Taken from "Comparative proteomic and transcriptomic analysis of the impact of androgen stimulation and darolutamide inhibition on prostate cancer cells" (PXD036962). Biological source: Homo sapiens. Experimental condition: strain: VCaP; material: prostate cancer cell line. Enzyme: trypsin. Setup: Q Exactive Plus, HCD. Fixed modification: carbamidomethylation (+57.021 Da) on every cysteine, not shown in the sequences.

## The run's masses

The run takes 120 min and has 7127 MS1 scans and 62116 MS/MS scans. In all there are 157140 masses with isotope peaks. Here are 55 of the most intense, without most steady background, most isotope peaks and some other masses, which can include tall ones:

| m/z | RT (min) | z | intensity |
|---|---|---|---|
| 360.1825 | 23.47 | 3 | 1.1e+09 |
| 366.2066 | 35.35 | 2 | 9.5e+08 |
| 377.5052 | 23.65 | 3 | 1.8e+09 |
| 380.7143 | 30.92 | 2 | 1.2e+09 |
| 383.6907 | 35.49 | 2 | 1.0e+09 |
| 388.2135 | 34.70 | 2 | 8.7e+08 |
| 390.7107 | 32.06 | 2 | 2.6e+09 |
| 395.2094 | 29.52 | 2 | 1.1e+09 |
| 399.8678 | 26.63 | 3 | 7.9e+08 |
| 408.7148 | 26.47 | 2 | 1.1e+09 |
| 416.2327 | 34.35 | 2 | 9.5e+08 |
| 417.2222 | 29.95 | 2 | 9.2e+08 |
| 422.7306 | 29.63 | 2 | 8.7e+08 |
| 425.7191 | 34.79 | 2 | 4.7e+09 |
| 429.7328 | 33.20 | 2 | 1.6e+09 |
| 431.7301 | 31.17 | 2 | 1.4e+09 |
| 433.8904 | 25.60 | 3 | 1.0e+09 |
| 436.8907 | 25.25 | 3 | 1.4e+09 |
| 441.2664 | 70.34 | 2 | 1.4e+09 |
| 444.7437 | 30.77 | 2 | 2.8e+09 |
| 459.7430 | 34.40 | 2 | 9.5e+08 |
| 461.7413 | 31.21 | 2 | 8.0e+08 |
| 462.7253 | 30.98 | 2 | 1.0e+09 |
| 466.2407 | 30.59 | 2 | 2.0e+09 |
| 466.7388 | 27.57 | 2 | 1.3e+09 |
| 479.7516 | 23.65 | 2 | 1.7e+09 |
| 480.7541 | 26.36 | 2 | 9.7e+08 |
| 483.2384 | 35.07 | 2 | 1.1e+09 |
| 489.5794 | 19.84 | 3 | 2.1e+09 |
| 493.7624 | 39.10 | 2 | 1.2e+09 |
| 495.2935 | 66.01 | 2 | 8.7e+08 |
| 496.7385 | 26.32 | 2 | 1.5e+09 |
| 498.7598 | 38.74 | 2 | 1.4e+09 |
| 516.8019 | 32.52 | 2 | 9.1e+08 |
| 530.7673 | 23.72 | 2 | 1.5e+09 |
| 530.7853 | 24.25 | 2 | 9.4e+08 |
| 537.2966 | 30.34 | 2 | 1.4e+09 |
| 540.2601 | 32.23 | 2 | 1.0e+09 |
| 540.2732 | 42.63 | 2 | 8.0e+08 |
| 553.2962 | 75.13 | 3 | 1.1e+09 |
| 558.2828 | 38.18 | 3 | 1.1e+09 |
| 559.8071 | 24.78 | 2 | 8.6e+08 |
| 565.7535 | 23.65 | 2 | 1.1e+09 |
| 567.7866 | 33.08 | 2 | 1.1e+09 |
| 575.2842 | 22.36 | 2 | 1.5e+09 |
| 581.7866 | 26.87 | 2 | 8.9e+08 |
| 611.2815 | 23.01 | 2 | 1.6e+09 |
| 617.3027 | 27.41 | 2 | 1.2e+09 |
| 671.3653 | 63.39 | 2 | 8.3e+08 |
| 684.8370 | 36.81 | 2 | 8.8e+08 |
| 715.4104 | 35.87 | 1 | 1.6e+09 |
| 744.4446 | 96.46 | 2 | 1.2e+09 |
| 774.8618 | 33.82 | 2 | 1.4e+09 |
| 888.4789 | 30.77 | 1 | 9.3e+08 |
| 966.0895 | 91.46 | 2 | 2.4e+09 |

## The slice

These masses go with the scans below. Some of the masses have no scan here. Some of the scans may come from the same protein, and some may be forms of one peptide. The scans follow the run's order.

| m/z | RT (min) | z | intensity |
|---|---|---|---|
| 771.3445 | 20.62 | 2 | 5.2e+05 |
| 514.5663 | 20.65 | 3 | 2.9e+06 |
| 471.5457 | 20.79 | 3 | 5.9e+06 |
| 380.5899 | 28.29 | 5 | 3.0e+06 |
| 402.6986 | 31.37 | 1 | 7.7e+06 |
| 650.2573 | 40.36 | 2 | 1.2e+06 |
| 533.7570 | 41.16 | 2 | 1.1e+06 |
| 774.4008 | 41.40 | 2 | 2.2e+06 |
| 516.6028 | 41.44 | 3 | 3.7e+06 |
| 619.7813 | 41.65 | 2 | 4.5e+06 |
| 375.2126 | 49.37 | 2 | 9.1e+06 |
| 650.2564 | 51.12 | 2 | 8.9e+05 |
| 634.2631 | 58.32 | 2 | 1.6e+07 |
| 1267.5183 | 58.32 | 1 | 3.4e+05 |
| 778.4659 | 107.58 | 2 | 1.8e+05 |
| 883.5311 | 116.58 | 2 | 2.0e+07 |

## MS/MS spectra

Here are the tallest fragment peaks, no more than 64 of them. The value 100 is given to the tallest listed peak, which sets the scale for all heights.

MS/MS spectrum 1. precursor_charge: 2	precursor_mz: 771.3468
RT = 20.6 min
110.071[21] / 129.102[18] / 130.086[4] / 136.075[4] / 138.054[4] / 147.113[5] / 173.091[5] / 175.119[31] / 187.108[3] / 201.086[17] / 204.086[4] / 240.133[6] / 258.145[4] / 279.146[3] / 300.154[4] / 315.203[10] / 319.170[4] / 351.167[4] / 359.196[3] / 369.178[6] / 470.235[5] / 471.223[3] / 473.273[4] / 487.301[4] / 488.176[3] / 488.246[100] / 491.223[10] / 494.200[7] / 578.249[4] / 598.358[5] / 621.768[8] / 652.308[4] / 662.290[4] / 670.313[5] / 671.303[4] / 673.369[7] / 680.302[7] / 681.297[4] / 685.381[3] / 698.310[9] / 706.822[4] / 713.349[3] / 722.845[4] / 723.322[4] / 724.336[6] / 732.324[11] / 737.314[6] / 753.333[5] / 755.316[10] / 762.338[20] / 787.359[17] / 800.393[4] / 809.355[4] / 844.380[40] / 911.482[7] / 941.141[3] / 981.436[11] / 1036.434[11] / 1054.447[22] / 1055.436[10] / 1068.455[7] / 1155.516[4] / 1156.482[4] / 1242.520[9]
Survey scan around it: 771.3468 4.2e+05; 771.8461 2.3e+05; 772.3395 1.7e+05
Peak labels: 488.25 [y4+], 844.38 [y8+], 175.12 [y1+], 1054.45 [b11+], 110.07 [imm(H)], 762.34 [precursor-H2O++], 787.36 [y7+], 201.09 [b2+], 1036.43 [b11-H2O+], 981.44 [y9+], 491.22 [y9++], 1242.52 [y12+], 698.31 [b7+], 621.77 [y12++], 680.30 [b7-H2O+], 1068.46 [y10+], 240.13 [internal AVS-H2O], 369.18 [b4-H2O+], 737.31 [b8-H2O+], 173.09 [a2+], 470.24 [y4-H2O+], 670.31 [a7+], 1155.52 [y11+], 300.15 [b3+], 258.15 [internal AVS], 578.25 [y11++], 671.30 [y13++], 706.82 [y14++], 662.29 [y13-H2O++], 187.11 [internal VS], 471.22 [y4-NH3+]
Peptide: EAVSSSHGPSDPTDR
Confidence: 0.99
Other candidates: nothing close

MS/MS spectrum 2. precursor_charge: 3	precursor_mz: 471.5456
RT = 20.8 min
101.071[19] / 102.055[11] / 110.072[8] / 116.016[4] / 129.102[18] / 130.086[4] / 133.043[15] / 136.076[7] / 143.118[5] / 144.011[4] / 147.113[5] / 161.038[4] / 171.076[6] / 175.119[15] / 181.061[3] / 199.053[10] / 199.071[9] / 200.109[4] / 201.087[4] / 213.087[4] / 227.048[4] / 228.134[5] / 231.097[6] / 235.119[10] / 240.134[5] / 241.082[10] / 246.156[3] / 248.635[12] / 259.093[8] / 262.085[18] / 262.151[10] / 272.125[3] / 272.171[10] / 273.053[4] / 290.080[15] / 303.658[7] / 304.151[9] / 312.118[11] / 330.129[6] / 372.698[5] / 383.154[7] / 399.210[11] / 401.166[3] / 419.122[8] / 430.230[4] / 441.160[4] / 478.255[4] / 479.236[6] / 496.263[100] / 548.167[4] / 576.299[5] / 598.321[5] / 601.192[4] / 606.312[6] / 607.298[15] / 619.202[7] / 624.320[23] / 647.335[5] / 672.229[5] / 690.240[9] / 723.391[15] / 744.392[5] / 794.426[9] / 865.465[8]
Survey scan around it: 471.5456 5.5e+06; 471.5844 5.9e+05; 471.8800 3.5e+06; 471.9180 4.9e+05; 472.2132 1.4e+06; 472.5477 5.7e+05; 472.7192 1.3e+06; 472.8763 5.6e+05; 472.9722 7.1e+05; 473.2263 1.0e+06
Peak labels: 496.26 [y4+], 624.32 [y5+], 101.07 [imm(Q)], 262.09 [a2+], 175.12 [y1+], 133.04 [a1+], 290.08 [b2+], 607.30 [y5-NH3+], 723.39 [y6+], 248.64 [y4++], 312.12 [internal EEA-H2O], 399.21 [y3+], 102.06 [imm(E)], 241.08 [internal EE-H2O], 235.12 [internal PH], 262.15 [y2+], 794.43 [y7+], 304.15 [y5-NH3++], 690.24 [b6+], 259.09 [internal EE], 110.07 [imm(H)], 865.47 [y8+], 419.12 [b3+], 303.66 [y5-H2O++], 619.20 [b5+], 479.24 [y4-NH3+], 330.13 [internal EEA], 231.10 [internal EE-CO], 606.31 [y5-H2O+], 228.13 [internal VQ], 672.23 [b6-H2O+], 548.17 [b4+], 201.09 [internal EA], 478.26 [y4-H2O+], 200.11 [y3++], 601.19 [b5-H2O+], 272.13 [internal EAA], 401.17 [internal EEAA]
Peptide: CEEEAAVQPHSR
Confidence: 0.99
Other candidates: nothing close

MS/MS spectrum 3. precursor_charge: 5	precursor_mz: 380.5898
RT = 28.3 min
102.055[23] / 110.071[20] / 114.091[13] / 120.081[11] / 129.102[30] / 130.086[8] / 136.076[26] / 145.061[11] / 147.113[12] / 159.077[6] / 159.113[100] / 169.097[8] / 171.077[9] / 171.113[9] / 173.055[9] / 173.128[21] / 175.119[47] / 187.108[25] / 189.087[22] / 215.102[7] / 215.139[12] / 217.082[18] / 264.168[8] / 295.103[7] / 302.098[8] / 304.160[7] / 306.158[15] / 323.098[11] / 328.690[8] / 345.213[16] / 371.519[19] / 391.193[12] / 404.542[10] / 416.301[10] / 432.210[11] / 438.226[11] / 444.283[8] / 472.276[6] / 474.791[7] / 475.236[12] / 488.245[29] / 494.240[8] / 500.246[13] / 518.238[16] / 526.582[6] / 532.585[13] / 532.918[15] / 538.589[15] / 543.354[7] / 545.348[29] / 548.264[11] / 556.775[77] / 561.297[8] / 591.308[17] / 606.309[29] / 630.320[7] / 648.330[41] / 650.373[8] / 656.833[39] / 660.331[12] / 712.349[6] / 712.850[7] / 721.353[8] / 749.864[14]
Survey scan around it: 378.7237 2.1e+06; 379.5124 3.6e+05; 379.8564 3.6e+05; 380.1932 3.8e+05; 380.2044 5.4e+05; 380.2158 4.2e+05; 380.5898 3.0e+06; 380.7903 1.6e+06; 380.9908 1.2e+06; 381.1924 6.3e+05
Peak labels: 159.11 [a2+], 556.78 [y8++], 175.12 [y1+], 656.83 [y10++], 606.31 [y9++], 488.25 [y7++], 187.11 [b2+], 102.06 [imm(E)], 110.07 [imm(H)], 371.52 [y8+++], 538.59 [y13+++], 749.86 [y12++], 500.25 [y12+++], 438.23 [y10+++], 145.06 [internal N[Deamidated]G-CO], 548.26 [y8-NH3++], 404.54 [y9+++], 173.06 [internal N[Deamidated]G], 169.10 [b2-H2O+], 561.30 [y4+], 721.35 [y11++], 302.10 [internal N[Deamidated]GE], 304.16 [y2+], 712.85 [y11-H2O++ iso1], 215.10 [internal VN[Deamidated]], 712.35 [y11-H2O++]
Peptide: VSVN[Deamidated]GETVHREEEKER
Confidence: 0.95
Other candidates: nothing close

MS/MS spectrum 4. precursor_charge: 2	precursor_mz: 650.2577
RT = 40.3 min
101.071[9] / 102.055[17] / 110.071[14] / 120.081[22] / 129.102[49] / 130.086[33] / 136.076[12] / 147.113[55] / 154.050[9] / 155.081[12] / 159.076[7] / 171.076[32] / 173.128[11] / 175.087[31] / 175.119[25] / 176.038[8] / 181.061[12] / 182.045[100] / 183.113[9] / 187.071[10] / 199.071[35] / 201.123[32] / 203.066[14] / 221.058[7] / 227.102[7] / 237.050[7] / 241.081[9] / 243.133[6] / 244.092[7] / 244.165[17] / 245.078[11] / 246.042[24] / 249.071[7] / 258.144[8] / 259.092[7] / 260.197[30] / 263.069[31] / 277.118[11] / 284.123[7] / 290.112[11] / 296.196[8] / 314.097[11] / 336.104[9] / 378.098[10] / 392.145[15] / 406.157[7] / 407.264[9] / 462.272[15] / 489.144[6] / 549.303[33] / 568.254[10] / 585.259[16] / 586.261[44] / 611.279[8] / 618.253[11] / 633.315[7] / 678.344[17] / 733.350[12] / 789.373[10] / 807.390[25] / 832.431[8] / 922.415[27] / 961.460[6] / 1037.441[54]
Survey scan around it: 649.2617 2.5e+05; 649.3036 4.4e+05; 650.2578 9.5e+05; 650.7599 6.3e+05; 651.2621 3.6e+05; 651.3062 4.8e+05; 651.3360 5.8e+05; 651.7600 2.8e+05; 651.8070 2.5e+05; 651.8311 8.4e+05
Peak labels: 147.11 [y1+], 1037.44 [y8+], 129.10 [y1-H2O+], 199.07 [b2-CH4SO+], 130.09 [y1-NH3+], 549.30 [y4+], 263.07 [b2+], 260.20 [y2+], 922.42 [y7+], 807.39 [y6+], 678.34 [y5+], 102.06 [imm(E)], 462.27 [y3+], 314.10 [b3-CH4SO+], 618.25 [precursor-CH4SO++], 378.10 [b3+], 789.37 [y6-H2O+], 489.14 [internal DDEE]
Peptide: DM[Oxidation]DDEESW[Oxidation]IK
Confidence: 0.90
Other candidates: nothing close

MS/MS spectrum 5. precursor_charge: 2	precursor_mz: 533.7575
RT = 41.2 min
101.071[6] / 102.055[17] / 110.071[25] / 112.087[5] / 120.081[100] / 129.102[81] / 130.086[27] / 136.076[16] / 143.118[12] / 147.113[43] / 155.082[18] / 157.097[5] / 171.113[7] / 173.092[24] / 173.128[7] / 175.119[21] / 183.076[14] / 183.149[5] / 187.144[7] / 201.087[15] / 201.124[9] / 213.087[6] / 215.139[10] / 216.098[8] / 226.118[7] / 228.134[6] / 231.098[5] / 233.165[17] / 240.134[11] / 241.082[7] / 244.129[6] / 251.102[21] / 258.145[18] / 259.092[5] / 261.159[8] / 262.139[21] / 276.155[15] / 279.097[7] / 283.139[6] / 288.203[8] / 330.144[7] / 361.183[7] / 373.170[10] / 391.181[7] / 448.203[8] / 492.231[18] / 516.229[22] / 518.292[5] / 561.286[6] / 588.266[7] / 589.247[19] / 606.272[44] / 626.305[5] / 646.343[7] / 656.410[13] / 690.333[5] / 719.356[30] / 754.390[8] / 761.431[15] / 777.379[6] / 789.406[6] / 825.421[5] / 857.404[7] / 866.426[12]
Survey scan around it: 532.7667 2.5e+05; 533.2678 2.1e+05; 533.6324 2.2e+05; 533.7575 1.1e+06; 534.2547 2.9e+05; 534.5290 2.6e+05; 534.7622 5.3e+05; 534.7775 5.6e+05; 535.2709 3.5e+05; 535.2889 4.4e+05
Peak labels: 120.08 [imm(F)], 129.10 [y1-H2O+], 606.27 [y5+], 147.11 [y1+], 719.36 [y6+], 130.09 [y1-NH3+], 173.09 [a2+], 262.14 [y2+], 589.25 [y5-NH3+], 492.23 [y4+], 233.17 [internal FL-CO], 102.06 [a1+], 201.09 [b2+], 183.08 [b2-H2O+], 866.43 [y7+], 373.17 [y3-H2O+], 261.16 [internal FL], 216.10 [internal NT], 588.27 [y5-H2O+], 330.14 [b3-H2O+], 391.18 [y3+], 213.09 [internal TE-H2O], 244.13 [y2-H2O+], 228.13 [internal LN], 231.10 [internal TE]
Peptide: EAFLNTEDK
Confidence: 0.99
Other candidates: nothing close

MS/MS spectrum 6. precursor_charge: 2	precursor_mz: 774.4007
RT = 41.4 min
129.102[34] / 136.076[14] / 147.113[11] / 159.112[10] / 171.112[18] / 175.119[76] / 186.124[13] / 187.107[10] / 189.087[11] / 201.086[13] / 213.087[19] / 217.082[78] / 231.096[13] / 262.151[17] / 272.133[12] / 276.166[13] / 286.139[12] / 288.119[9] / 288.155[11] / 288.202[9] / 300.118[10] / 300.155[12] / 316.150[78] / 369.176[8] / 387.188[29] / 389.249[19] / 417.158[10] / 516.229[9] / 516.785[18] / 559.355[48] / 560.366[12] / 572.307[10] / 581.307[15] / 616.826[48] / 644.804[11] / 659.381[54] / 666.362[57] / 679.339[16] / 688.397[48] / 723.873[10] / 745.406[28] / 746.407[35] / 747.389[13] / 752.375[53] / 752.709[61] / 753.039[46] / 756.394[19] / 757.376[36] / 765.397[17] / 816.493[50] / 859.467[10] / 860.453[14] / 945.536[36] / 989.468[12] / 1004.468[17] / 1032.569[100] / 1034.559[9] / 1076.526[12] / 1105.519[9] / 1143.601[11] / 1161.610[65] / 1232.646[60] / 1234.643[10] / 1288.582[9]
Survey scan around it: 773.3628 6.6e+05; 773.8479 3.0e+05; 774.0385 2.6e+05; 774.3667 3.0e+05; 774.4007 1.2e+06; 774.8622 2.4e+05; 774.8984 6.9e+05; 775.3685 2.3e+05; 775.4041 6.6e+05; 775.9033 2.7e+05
Peak labels: 1032.57 [y9+], 316.15 [b3+], 217.08 [b2+], 175.12 [y1+], 1161.61 [y10+], 1232.65 [y11+], 666.36 [y12++], 816.49 [y7+], 688.40 [y6+], 616.83 [y11++], 559.36 [y5+], 945.54 [y8+], 387.19 [b4+], 389.25 [y3+], 171.11 [internal VA], 516.79 [y9++], 765.40 [precursor-H2O++], 581.31 [y10++], 276.17 [y2+], 201.09 [internal AE], 300.16 [internal VAE], 286.14 [internal DVA], 1143.60 [y10-H2O+], 189.09 [a2+], 288.16 [a3+], 572.31 [y10-H2O++], 417.16 [internal AESE], 723.87 [y13++], 288.12 [internal AES], 516.23 [b5+], 369.18 [b4-H2O+]
Peptide: TDVAESEKEGLLTR
Confidence: 0.99
Other candidates: nothing close

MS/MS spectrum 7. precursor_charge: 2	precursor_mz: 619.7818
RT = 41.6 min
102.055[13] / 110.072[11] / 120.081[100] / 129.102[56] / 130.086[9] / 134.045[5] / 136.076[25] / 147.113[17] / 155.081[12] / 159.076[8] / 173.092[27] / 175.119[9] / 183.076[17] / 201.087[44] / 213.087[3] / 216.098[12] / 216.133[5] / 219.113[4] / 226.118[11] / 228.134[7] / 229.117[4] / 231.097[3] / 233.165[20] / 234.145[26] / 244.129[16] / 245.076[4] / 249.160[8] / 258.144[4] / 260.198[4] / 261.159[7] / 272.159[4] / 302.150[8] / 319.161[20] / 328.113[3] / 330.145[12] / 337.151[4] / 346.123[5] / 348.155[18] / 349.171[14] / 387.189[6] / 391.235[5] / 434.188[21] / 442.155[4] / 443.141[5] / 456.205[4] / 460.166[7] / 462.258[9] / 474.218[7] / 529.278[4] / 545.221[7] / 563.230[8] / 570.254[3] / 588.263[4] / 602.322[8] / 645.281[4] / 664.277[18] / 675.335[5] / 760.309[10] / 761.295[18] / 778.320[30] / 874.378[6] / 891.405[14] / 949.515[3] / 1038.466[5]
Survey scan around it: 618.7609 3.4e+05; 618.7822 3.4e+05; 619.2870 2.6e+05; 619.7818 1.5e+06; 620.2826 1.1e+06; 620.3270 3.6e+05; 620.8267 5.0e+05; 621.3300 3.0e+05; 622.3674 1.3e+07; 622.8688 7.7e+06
Relative to scan 5, this peptide measures about 172.05 Da heavier. The peaks in common include that scan's b2+. Shifted by that mass: that scan's y1+ to 319.16 (y3+ here), y2+ to 434.19 (y4+ here), y3+ to 563.23 (y5+ here), y4+ to 664.28 (y6+ here), y5+ to 778.32 (y7+ here).
Peak labels: 120.08 [imm(F)], 201.09 [b2+], 778.32 [y7+], 173.09 [a2+], 434.19 [y4+], 319.16 [y3+], 233.17 [internal FL-CO], 761.30 [y7-NH3+], 664.28 [y6+], 348.16 [b3+], 183.08 [b2-H2O+], 244.13 [internal DK], 891.41 [y8+], 102.06 [a1+], 216.10 [internal NT], 330.15 [b3-H2O+], 760.31 [y7-H2O+], 563.23 [y5+], 261.16 [internal FL], 545.22 [y5-H2O+], 228.13 [internal LN], 474.22 [internal TEDK], 460.17 [internal NTED], 874.38 [y8-NH3+], 134.05 [y1+], 216.13 [internal DK-CO], 346.12 [internal TED], 1038.47 [y9+], 245.08 [internal ED], 219.11 [internal AF], 231.10 [internal TE], 328.11 [internal TED-H2O], 213.09 [internal TE-H2O]
Peptide: EAFLNTEDKGD
Confidence: 0.99
Other candidates: nothing close

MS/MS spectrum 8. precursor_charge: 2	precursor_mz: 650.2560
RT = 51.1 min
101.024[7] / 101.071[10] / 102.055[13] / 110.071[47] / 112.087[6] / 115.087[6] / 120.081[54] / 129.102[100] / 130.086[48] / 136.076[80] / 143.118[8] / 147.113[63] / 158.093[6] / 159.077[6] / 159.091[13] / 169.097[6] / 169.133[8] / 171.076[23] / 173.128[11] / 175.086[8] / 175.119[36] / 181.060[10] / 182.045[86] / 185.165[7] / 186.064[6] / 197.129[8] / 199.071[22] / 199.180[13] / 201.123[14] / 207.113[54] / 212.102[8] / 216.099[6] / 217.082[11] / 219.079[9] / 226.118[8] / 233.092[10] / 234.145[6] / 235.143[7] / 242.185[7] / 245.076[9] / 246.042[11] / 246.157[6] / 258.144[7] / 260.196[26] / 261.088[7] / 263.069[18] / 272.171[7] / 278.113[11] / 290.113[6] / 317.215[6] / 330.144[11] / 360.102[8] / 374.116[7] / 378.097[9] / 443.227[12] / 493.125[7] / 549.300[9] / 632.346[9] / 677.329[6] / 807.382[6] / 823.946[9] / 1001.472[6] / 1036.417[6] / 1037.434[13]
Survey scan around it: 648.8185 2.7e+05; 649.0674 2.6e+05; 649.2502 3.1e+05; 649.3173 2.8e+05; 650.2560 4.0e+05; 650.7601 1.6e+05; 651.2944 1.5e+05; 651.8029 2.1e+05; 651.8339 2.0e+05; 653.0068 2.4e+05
Same precursor as scan 4, but 11 min later. The peaks in common include that scan's b2+, b3+, y1+, y2+, y4+, y6+ and y8+.
Peak labels: 129.10 [y1-H2O+], 147.11 [y1+], 130.09 [y1-NH3+], 260.20 [y2+], 199.07 [b2-CH4SO+], 263.07 [b2+], 1037.43 [y8+], 159.09 [imm(W)], 102.06 [imm(E)], 549.30 [y4+], 378.10 [b3+], 493.13 [b4+], 242.19 [y2-H2O+], 807.38 [y6+]
Peptide: DM[Oxidation]DDEESW[Oxidation]IK
Confidence: 0.75
Other candidates: other (0.25)

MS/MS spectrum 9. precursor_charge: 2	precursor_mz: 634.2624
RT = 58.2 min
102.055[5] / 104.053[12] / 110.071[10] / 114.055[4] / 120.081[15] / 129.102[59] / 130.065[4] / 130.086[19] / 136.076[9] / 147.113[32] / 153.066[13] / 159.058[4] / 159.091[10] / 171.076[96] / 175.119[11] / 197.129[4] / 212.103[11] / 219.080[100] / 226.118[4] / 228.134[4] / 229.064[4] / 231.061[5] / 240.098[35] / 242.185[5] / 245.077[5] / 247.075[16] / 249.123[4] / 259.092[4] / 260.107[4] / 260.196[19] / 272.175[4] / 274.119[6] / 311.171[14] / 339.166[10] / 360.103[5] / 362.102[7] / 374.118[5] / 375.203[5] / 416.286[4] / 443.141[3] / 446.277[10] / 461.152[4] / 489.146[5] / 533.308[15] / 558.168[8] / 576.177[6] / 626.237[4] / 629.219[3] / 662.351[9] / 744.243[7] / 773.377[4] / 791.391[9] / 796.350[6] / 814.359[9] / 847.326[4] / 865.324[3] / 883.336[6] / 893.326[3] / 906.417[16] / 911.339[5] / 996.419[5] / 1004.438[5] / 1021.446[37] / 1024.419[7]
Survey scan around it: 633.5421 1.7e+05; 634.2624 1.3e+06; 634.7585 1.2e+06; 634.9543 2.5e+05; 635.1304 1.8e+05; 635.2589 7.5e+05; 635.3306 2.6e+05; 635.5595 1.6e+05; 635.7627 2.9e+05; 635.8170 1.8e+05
Peak labels: 219.08 [a2+], 129.10 [y1-H2O+], 1021.45 [y8+], 147.11 [y1+], 260.20 [y2+], 130.09 [y1-NH3+], 247.08 [b2+], 906.42 [y7+], 533.31 [y4+], 104.05 [imm(M)], 159.09 [imm(W)], 446.28 [y3+], 791.39 [y6+], 662.35 [y5+], 362.10 [b3+], 274.12 [internal SW], 102.06 [imm(E)], 374.12 [internal DEE], 489.15 [internal DDEE], 242.19 [y2-H2O+], 245.08 [internal DE], 360.10 [internal DDE], 231.06 [internal DD], 229.06 [b2-H2O+], 259.09 [internal EE], 461.15 [internal DEES], 773.38 [y6-H2O+]
Peptide: DMDDEESWIK
Confidence: 0.99
Other candidates: nothing close

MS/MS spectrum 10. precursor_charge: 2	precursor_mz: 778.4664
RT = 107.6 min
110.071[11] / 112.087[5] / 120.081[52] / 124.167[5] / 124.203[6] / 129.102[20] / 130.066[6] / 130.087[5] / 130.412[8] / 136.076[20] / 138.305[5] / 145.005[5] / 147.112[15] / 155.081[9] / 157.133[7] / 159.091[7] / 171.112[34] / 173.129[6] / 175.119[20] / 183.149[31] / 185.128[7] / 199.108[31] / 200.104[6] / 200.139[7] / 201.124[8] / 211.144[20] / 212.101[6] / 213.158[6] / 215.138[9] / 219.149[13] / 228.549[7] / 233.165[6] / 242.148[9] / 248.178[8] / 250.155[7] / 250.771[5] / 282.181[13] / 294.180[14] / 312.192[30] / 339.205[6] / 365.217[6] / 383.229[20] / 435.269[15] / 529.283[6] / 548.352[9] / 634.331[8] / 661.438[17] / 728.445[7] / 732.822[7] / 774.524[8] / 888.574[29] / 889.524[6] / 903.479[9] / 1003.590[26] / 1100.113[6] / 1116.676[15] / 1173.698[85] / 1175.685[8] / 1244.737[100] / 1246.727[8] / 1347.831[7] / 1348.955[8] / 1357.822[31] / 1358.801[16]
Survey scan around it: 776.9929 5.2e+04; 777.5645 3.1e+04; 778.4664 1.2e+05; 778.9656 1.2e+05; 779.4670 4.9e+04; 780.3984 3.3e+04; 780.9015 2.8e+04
Peak labels: 1244.74 [y11+], 1173.70 [y10+], 120.08 [imm(F)], 171.11 [a2+], 183.15 [internal PI-CO], 199.11 [b2+], 1357.82 [y12+], 312.19 [b3+], 888.57 [y7+], 1003.59 [y8+], 211.14 [internal PI], 383.23 [b4+], 175.12 [y1+], 661.44 [y5+], 1116.68 [y9+], 435.27 [y3+], 294.18 [b3-H2O+], 282.18 [internal PIA], 242.15 [internal IAG], 548.35 [y4+], 774.52 [y6+], 185.13 [internal IA], 157.13 [internal IA-CO], 339.21 [internal PIAG], 365.22 [b4-H2O+], 112.09 [imm(R-NH3)]
Peptide: TPIAGLDNIILFLR
Confidence: 0.99
Other candidates: nothing close

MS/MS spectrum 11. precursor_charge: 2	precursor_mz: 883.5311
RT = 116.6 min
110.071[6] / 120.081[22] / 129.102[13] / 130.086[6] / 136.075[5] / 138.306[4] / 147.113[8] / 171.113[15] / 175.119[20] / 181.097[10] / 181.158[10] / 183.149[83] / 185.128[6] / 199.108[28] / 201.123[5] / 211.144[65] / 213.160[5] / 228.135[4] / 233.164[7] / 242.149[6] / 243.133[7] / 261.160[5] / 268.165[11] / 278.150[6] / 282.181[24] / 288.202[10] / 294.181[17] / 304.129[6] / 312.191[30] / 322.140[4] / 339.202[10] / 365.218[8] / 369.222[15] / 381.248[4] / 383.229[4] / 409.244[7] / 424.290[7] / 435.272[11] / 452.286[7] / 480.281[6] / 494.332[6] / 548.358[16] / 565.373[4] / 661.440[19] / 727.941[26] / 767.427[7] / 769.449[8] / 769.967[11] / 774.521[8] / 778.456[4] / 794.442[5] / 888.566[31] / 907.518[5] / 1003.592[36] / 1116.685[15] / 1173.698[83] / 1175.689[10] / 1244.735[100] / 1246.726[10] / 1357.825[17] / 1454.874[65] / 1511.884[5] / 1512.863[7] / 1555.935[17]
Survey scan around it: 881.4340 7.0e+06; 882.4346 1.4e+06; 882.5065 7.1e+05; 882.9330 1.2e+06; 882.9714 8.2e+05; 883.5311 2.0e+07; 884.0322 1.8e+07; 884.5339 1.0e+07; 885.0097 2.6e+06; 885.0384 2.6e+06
Against scan 10, the neutral mass is about 210.13 Da heavier. Recurring here: that scan's y5+, y6+, y7+, y8+, y9+, y10+, y11+ and y12+. Shifted by that mass: scan 10's b2+ to 409.24 (b4+ here).
Peak labels: 1244.74 [y11+], 183.15 [a2+], 1173.70 [y10+], 1454.87 [y13+], 211.14 [b2+], 1003.59 [y8+], 888.57 [y7+], 312.19 [b3+], 199.11 [internal PT], 727.94 [y13++], 282.18 [internal PIA], 120.08 [imm(F)], 175.12 [y1+], 661.44 [y5+], 294.18 [b3-H2O+], 1555.94 [y14+], 1357.83 [y12+], 548.36 [y4+], 1116.69 [y9+], 171.11 [internal GL], 435.27 [y3+], 181.10 [internal PT-H2O], 288.20 [y2+], 339.20 [internal PIAG], 774.52 [y6+], 409.24 [b4+], 233.16 [internal LF-CO], 452.29 [internal PIAGL], 480.28 [internal PTPIA], 242.15 [internal IAG], 185.13 [internal IA], 261.16 [internal LF], 383.23 [internal TPIA], 778.46 [y14++], 381.25 [a4+], 228.14 [internal NI]
Peptide: LPTPIAGLDNIILFLR
Confidence: 0.99
Other candidates: nothing close

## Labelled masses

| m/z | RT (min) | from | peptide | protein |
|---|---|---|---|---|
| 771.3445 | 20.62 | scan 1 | EAVSSSHGPSDPTDR | PMS2 |
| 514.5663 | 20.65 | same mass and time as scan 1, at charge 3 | EAVSSSHGPSDPTDR | PMS2 |
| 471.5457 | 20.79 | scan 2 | CEEEAAVQPHSR | LIMCH1 |
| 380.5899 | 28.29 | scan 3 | VSVN[Deamidated]GETVHREEEKER | LIMCH1 |
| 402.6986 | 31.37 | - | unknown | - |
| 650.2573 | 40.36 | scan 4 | DM[Oxidation]DDEESW[Oxidation]IK | SPTAN1 |
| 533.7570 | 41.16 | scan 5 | EAFLNTEDK | SPTAN1 |
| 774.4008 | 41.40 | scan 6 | TDVAESEKEGLLTR | WASHC2A (or a close relative) |
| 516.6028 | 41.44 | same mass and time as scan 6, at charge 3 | TDVAESEKEGLLTR | WASHC2A (or a close relative) |
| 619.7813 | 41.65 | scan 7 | EAFLNTEDKGD | SPTAN1 |
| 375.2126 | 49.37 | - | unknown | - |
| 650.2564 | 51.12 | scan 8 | DM[Oxidation]DDEESW[Oxidation]IK (uncertain) | SPTAN1, if the peptide is right |
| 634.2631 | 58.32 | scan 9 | DMDDEESWIK | SPTAN1 |
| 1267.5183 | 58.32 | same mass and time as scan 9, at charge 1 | DMDDEESWIK | SPTAN1 |
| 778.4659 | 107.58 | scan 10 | TPIAGLDNIILFLR | LIMCH1 |
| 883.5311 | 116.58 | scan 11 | LPTPIAGLDNIILFLR | LIMCH1 |

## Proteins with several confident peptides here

- Scans 2, 3, 10 and 11: 4 peptides of LIM and calponin homology domains-containing protein 1 (LIMCH1, Q9UPQ0). These scans cover residues 72-87, 333-344 and 560-575 of its 1083 residues.
- Scans 4, 5, 7 and 9: 3 peptides of Spectrin alpha chain, non-erythrocytic 1 (SPTAN1, Q13813). These scans cover residues 1465-1475 and 1772-1781 of its 2472 residues. Scan 8 may belong here too.